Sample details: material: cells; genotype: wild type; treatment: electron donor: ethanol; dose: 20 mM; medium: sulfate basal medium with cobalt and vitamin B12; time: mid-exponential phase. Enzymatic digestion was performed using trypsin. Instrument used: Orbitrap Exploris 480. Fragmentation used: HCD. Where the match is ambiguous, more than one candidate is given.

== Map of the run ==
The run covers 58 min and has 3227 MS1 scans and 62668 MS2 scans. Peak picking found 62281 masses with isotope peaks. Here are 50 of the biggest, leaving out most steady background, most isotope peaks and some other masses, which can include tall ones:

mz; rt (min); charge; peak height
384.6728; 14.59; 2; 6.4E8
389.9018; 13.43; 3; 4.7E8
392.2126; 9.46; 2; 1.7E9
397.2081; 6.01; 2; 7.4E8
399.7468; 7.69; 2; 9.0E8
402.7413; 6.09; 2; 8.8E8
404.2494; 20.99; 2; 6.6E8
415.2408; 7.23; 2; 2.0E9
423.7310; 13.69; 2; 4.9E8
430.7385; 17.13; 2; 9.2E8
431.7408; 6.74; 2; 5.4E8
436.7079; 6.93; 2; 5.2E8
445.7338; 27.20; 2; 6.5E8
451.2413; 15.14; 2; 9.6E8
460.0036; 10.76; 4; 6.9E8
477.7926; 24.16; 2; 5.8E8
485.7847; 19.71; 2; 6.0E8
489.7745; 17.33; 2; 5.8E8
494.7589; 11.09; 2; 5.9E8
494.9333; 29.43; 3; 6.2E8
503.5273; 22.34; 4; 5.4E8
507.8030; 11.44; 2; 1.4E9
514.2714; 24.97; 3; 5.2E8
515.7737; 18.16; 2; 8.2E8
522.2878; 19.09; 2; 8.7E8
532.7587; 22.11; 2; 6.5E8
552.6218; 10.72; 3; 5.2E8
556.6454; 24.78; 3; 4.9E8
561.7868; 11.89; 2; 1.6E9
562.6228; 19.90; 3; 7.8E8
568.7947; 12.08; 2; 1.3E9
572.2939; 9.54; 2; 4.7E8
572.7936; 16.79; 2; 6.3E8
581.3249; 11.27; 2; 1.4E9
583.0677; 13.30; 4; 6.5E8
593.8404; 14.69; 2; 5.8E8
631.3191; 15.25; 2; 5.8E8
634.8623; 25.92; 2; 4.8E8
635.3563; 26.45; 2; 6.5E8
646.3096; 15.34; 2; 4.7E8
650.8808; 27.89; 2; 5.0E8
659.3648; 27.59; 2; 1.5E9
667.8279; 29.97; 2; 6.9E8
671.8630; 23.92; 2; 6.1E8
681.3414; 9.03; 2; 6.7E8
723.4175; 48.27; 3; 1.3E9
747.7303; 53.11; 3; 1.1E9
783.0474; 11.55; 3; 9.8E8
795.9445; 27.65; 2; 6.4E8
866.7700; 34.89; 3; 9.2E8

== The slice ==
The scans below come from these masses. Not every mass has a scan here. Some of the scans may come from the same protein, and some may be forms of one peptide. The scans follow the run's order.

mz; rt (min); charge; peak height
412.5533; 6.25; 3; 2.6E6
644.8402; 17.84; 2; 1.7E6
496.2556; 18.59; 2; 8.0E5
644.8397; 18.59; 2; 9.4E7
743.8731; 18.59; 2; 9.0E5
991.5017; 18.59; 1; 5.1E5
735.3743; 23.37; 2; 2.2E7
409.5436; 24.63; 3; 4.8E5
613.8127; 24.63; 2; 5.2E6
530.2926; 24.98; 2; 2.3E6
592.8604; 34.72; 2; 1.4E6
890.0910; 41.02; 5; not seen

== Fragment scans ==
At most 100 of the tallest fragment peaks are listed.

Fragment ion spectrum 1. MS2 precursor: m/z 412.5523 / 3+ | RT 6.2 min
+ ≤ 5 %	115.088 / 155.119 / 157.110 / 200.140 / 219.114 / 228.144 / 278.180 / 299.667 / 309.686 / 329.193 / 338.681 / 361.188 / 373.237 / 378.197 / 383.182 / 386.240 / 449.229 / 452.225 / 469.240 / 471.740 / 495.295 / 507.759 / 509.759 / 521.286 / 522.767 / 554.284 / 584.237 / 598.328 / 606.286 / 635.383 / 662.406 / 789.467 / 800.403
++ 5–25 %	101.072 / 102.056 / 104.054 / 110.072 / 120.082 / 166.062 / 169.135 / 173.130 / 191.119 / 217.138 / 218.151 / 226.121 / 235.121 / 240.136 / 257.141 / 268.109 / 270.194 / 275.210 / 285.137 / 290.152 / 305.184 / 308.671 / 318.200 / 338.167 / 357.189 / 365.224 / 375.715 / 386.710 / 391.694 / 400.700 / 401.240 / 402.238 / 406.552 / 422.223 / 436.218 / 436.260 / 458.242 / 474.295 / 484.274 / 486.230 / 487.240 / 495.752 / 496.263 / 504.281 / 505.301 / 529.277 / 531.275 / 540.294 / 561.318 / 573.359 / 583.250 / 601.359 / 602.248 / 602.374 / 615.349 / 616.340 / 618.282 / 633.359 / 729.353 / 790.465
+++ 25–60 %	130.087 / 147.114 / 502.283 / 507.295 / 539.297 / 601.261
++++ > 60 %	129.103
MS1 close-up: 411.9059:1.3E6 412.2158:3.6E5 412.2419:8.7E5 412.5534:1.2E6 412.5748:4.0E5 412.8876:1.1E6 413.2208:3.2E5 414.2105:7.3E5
Putative IDs:
* RAEEDKAAFAK [near certain]
Ions assigned: 102.06 imm(E), 120.08 imm(F), 129.10 y1-18, 130.09 y1-17, 147.11 y1, 200.14 y2-18, 218.15 y2, 228.14 b2, 290.15 int AAF, 309.69 y6-17^2+, 318.20 y6^2+, 329.19 a3, 357.19 b3, 361.19 int AAFA, 365.22 y3, 375.72 y7^2+, 391.69 b7-18^2+, 400.70 b7^2+, 406.55 parent-18^3+, 436.22 b8^2+, 436.26 y4, 486.23 b4, 495.75 y9-18^2+, 507.30 y5, 509.76 b9^2+, 531.28 y10-18^2+, 583.25 b5-18, 584.24 b5-17, 601.26 b5, 635.38 y6, 729.35 b6, 800.40 b7

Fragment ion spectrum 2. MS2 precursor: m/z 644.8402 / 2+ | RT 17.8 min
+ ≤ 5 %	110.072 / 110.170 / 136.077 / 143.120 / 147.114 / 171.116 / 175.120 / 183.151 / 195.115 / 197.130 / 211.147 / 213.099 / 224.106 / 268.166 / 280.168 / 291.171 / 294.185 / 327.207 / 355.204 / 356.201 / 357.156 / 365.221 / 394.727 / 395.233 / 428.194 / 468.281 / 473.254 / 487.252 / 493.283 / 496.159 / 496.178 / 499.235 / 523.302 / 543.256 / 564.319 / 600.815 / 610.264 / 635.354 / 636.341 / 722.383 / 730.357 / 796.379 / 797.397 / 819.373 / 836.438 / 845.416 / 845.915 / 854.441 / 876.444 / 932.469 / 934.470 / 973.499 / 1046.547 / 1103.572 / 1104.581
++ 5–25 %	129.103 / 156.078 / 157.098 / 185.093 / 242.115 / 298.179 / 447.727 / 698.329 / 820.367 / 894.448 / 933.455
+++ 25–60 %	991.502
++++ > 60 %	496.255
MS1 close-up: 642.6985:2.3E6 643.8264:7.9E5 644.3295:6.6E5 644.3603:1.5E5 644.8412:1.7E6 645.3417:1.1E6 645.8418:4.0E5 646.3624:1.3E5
Putative IDs:
* SPIPPVAQAASGGH [near certain]
Ions assigned: 110.07 imm(H), 156.08 y1, 157.10 a2, 183.15 int PI-28, 185.09 b2, 195.12 int PP, 197.13 int PV, 211.15 int PI, 213.10 y2, 268.17 int PVA, 280.17 b3-18, 294.19 int PPV, 298.18 b3, 357.16 y4, 365.22 int PPVA, 395.23 b4, 428.19 y5, 447.73 y10^2+, 487.25 y11-18^2+, 493.28 int PPVAQ, 496.26 y11^2+, 499.24 y6, 564.32 int PPVAQA, 610.26 y7-17, 698.33 y8, 797.40 y9, 876.44 y10-18, 894.45 y10, 973.50 y11-18, 991.50 y11, 1104.58 y12
Apparently also in the isolation window: SPGIIFEHDSGK [z=2] - 147.11 y1, 242.12 b3, 468.28 b5, 543.26 y5, 819.37 y7

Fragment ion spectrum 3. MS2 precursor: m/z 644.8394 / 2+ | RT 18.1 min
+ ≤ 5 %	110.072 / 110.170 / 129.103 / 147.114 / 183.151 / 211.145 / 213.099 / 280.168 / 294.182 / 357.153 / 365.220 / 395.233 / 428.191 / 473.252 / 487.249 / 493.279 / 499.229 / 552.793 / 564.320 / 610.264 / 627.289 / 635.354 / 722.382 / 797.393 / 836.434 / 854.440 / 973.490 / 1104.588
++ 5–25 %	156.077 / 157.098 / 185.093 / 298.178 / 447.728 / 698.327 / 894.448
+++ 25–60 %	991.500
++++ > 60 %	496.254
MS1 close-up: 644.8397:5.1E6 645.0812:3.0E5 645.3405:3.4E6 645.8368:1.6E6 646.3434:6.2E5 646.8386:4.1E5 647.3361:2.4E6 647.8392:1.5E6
Same precursor as scan 2 and at about the same time. Recurring here: scan 2's y6, y8, y9, y10, y10^2+, y11, y11^2+ and y12.
Putative IDs:
* SPIPPVAQAASGGH [near certain]
Ions assigned: 110.07 imm(H), 156.08 y1, 157.10 a2, 183.15 int PI-28, 185.09 b2, 211.15 int PI, 213.10 y2, 280.17 b3-18, 294.18 int PPV, 298.18 b3, 357.15 y4, 365.22 int PPVA, 395.23 b4, 428.19 y5, 447.73 y10^2+, 487.25 y11-18^2+, 493.28 int PPVAQ, 496.25 y11^2+, 499.23 y6, 552.79 y12^2+, 564.32 int PPVAQA, 610.26 y7-17, 627.29 y7, 698.33 y8, 797.39 y9, 894.45 y10, 973.49 y11-18, 991.50 y11, 1104.59 y12

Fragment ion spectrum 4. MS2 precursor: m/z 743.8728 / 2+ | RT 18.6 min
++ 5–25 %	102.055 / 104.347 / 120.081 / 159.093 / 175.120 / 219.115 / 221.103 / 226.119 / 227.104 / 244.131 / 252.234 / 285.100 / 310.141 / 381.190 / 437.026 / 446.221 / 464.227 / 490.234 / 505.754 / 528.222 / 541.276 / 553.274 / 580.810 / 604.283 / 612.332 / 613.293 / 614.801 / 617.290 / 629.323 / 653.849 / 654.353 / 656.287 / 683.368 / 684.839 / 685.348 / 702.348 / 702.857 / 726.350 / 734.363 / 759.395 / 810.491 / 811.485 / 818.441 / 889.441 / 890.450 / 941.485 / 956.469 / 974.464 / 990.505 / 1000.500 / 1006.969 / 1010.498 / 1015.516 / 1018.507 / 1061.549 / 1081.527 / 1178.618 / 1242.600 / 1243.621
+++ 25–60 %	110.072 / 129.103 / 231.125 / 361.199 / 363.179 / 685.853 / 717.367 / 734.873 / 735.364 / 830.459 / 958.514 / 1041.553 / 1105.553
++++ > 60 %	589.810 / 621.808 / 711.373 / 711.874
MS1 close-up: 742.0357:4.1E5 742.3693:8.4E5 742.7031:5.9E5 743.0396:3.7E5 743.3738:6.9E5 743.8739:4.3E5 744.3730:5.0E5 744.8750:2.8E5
Putative IDs:
* DKHM[Oxidation]QLLNEWR as its M+1 isotope [near certain]
Ions assigned: 102.06 imm(E), 110.07 imm(H), 159.09 imm(W), 175.12 y1, 226.12 b2-18, 227.10 b2-17, 244.13 b2, 361.20 y2, 363.18 b3-18, 381.19 b3, 464.23 b4-64, 490.23 y3, 528.22 b4, 553.27 y8^2+, 589.81 y9-64^2+, 604.28 y4, 613.29 y9-17^2+, 621.81 y9^2+, 656.29 b5, 685.85 y10^2+, 711.37 parent-64^2+, 711.87 parent-64^2+ isotope, 717.37 y5, 734.36 parent-18^2+, 830.46 y6, 941.49 y7-17, 958.51 y7, 1041.55 y8-64, 1105.55 y8, 1178.62 y9-64, 1242.60 y9

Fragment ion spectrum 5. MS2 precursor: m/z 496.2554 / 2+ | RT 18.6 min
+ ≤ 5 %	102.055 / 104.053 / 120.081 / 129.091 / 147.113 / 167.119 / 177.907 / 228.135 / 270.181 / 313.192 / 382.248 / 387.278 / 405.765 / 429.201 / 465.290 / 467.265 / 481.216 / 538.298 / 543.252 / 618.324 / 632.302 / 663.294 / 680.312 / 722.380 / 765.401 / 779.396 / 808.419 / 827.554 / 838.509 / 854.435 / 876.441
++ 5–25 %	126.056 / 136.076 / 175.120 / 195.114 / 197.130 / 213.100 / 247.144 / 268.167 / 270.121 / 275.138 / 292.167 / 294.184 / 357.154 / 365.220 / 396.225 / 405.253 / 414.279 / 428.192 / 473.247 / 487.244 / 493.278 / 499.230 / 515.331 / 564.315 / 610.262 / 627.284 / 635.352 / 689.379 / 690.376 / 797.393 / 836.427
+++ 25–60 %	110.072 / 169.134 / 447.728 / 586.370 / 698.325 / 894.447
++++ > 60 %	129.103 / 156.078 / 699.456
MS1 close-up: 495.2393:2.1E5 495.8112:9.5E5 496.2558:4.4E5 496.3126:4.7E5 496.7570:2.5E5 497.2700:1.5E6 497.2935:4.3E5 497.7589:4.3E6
Relative to scan 3, the neutral mass is about 297.17 Da lighter. The two peak together, so the shorter may have broken off the longer in the ion source. Shared peaks include scan 3's y4, y5, y6, y7, y8, y9, y10 and y10^2+.
Putative IDs:
* PPVAQAASGGH [near certain]
Ions assigned: 110.07 imm(H), 156.08 y1, 167.12 a2, 169.13 int PV-28, 195.11 b2, 197.13 int PV, 213.10 y2, 268.17 int PVA, 270.12 y3, 294.18 b3, 357.15 y4, 365.22 b4, 396.23 int PVAQ, 428.19 y5, 447.73 y10^2+, 467.27 int PVAQA, 481.22 y6-18, 487.24 parent-18^2+, 493.28 b5, 499.23 y6, 538.30 int PVAQAA, 564.32 b6, 610.26 y7-17, 618.32 b7-17, 627.28 y7, 635.35 b7, 680.31 y8-18, 698.33 y8, 722.38 b8, 779.40 b9, 797.39 y9, 836.43 b10, 876.44 y10-18, 894.45 y10

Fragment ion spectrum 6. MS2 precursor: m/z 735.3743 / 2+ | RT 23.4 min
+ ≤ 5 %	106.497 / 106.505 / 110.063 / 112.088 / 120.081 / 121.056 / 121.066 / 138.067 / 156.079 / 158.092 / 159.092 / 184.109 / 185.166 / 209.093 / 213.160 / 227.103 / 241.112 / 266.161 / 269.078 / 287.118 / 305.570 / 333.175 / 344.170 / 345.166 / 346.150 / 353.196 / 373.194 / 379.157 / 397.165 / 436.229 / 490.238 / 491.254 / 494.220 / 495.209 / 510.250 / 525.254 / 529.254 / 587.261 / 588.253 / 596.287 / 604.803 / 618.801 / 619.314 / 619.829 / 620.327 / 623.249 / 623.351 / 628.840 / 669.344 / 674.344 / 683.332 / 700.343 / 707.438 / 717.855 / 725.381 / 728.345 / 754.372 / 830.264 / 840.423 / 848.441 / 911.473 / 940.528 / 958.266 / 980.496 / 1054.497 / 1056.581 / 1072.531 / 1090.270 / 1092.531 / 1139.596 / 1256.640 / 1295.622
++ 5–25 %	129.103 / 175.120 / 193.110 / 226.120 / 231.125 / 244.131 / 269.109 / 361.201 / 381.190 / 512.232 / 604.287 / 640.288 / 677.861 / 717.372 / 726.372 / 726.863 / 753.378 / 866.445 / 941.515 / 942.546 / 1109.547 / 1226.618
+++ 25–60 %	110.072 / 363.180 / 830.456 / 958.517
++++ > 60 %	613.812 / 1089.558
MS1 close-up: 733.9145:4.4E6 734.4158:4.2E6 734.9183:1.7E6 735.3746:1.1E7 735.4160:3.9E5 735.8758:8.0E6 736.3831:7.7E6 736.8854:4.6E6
Putative IDs:
* DKHMQLLNEWR [near certain]
Ions assigned: 110.07 imm(H), 112.09 imm(R-17), 158.09 y1-17, 159.09 imm(W), 175.12 y1, 226.12 b2-18, 227.10 b2-17, 241.11 int HM-28, 244.13 b2, 266.16 int KH, 269.11 int HM, 344.17 y2-17, 353.20 a3, 361.20 y2, 363.18 b3-18, 373.19 int MQL, 381.19 b3, 397.17 int HMQ, 494.22 b4-18, 495.21 b4-17, 510.25 int HMQL, 512.23 b4, 587.26 y4-17, 604.29 y4, 604.80 y9-18^2+, 613.81 y9^2+, 640.29 b5, 669.34 y10-17^2+, 677.86 y10^2+, 700.34 y5-17, 717.37 y5, 725.38 a6, 726.37 parent-18^2+, 726.86 parent-17^2+, 753.38 b6, 830.46 y6, 958.52 y7, 980.50 b8, 1072.53 y8-17, 1089.56 y8, 1092.53 b9-17, 1109.55 b9, 1226.62 y9, 1295.62 b10

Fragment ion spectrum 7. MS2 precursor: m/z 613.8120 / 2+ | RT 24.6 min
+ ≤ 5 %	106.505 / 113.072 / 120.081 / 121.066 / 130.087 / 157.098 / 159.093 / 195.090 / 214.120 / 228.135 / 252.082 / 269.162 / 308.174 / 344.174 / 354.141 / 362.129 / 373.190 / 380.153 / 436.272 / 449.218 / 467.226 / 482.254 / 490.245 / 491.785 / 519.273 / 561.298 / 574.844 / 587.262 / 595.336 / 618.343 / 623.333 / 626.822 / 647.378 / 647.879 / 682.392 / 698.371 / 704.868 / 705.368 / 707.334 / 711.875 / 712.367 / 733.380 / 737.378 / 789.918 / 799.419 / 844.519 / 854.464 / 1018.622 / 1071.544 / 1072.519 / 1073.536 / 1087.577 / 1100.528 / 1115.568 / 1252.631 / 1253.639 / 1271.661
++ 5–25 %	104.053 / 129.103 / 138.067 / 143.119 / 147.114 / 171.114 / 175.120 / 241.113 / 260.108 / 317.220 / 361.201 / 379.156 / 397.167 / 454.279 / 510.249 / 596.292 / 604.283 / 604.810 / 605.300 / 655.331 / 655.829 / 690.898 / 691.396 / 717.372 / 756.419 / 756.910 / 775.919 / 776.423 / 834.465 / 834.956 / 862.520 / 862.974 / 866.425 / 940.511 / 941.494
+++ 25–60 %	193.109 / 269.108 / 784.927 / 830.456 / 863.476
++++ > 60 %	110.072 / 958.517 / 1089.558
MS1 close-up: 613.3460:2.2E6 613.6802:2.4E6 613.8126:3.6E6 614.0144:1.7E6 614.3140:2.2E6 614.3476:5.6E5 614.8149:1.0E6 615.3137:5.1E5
Relative to scan 6, the neutral mass is about 243.12 Da lighter. The peaks in common include scan 6's y1, y2, y4, y5, y6, y7 and y8. Moved by the same mass: that scan's b4 to 269.11 (b2 here), b5 to 397.17 (b3 here), b6 to 510.25 (b4 here), b8 to 737.38 (b6 here), b9 to 866.43 (b7 here).
Putative IDs:
* HMQLLNEWR [near certain]
Ions assigned: 104.05 imm(M), 110.07 imm(H), 159.09 imm(W), 175.12 y1, 228.14 int LN, 241.11 a2, 260.11 int MQ, 269.11 b2, 344.17 y2-17, 361.20 y2, 373.19 int MQL, 379.16 b3-18, 397.17 b3, 482.25 a4, 490.25 y3, 510.25 b4, 587.26 y4-17, 604.28 y4, 604.81 parent-18^2+, 605.30 parent-17^2+, 623.33 b5, 717.37 y5, 737.38 b6, 830.46 y6, 866.43 b7, 940.51 y7-18, 941.49 y7-17, 958.52 y7, 1071.54 y8-18, 1089.56 y8
Apparently also in the isolation window: LGVGMSFQRPPTIHGLK [z=3] - 147.11 y1, 171.11 b2, 317.22 y3, 454.28 y4, 862.52 y8, 1018.62 y9, 1271.66 b12

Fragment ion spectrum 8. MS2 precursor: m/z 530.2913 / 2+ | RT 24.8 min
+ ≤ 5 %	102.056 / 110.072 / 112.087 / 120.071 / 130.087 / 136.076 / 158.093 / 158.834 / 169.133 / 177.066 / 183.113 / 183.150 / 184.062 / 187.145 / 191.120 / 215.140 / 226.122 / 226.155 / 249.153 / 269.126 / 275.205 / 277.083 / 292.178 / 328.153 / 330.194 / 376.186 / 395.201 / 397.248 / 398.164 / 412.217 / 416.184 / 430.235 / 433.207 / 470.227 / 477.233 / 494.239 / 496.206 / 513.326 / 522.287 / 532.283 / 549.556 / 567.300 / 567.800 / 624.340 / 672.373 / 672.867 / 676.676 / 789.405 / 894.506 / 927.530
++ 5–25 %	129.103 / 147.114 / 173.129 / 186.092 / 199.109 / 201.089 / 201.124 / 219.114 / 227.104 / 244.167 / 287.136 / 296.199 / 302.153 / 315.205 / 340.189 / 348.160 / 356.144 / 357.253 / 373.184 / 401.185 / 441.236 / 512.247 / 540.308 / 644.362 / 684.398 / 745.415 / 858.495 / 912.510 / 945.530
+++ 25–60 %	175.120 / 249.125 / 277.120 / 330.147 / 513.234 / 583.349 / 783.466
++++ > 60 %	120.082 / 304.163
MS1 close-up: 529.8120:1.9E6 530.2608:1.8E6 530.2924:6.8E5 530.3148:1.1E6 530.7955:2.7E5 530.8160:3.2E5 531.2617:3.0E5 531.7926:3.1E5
Putative IDs:
* FEVTPELPK [near certain]
Ions assigned: 102.06 imm(E), 120.08 imm(F), 129.10 y1-18, 130.09 y1-17, 147.11 y1, 226.16 y2-18, 244.17 y2, 249.13 a2, 277.12 b2, 292.18 y5^2+, 328.15 int TPE, 340.19 int PEL, 357.25 y3, 376.19 b3, 441.24 int TPEL, 477.23 b4, 583.35 y5, 684.40 y6, 783.47 y7, 894.51 y8-18, 912.51 y8
Apparently also in the isolation window: ISLTLTDPAK [z=2] - 201.12 b2, 315.21 y3, 430.24 y4, 644.36 y6, 745.42 y7, 858.50 y8, 945.53 y9

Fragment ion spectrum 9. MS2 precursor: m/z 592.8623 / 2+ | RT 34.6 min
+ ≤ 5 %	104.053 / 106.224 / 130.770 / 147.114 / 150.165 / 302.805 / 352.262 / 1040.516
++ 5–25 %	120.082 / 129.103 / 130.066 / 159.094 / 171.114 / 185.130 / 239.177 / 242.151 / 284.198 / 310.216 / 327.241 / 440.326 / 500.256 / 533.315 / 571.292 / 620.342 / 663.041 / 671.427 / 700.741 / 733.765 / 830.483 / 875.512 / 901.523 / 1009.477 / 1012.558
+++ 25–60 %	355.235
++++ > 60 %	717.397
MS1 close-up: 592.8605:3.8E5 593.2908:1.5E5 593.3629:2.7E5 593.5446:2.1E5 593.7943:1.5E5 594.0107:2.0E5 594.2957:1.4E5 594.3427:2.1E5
Putative IDs:
* LGLALPSPFAAK [near certain]
Ions assigned: 120.08 imm(F), 129.10 y1-18, 147.11 y1, 171.11 b2, 185.13 int LA, 242.15 int GLA, 284.20 b3, 327.24 a4, 355.24 b4, 500.26 int PSPFA, 533.32 y5, 571.29 int PSPFAA, 620.34 y6, 717.40 y7, 830.48 y8, 901.52 y9

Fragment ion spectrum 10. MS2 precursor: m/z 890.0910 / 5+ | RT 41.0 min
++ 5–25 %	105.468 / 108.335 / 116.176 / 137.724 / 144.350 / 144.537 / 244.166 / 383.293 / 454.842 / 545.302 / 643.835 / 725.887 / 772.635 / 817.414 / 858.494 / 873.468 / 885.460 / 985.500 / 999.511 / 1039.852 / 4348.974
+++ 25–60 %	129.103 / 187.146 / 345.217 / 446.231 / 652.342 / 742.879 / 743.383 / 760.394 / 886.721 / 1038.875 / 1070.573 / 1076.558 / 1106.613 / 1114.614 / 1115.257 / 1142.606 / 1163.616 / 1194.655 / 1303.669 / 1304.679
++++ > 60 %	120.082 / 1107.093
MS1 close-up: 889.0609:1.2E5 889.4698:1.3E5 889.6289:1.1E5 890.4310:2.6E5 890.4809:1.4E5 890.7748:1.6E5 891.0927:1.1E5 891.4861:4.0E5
Putative IDs: unidentified

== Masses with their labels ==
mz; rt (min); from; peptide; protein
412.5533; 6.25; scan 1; RAEEDKAAFAK; Outer membrane protein assembly factor (A0A4P6HQS6)
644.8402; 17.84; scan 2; SPIPPVAQAASGGH; Cytochrome C (A0A4P6I522)
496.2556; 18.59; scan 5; PPVAQAASGGH; Cytochrome C (A0A4P6I522)
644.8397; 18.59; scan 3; SPIPPVAQAASGGH; Cytochrome C (A0A4P6I522)
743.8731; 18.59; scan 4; DKHM[Oxidation]QLLNEWR as its M+1 isotope; Cytochrome C (A0A4P6I522)
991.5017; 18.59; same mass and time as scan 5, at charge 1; PPVAQAASGGH; Cytochrome C (A0A4P6I522)
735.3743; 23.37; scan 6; DKHMQLLNEWR; Cytochrome C (A0A4P6I522)
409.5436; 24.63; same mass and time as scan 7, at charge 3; HMQLLNEWR; Cytochrome C (A0A4P6I522)
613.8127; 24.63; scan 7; HMQLLNEWR; Cytochrome C (A0A4P6I522)
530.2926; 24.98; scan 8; FEVTPELPK; Cytochrome C (A0A4P6I522)
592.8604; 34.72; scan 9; LGLALPSPFAAK; Outer membrane protein assembly factor (A0A4P6HQS6)
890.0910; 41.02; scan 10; unlabelled; -

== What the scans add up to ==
- Scans 1 and 9: 2 peptides of Outer membrane protein assembly factor (C3Y92_15400, A0A4P6HQS6, Solidesulfovibrio carbinolicus). These scans cover residues 84-94 and 153-164 of its 611 residues.
- Scans 2, 3, 4, 5, 6, 7 and 8: 5 peptides of Cytochrome C (C3Y92_18545, A0A4P6I522, Solidesulfovibrio carbinolicus). These scans cover residues 30-38, 52-62 and 125-138 of its 138 residues.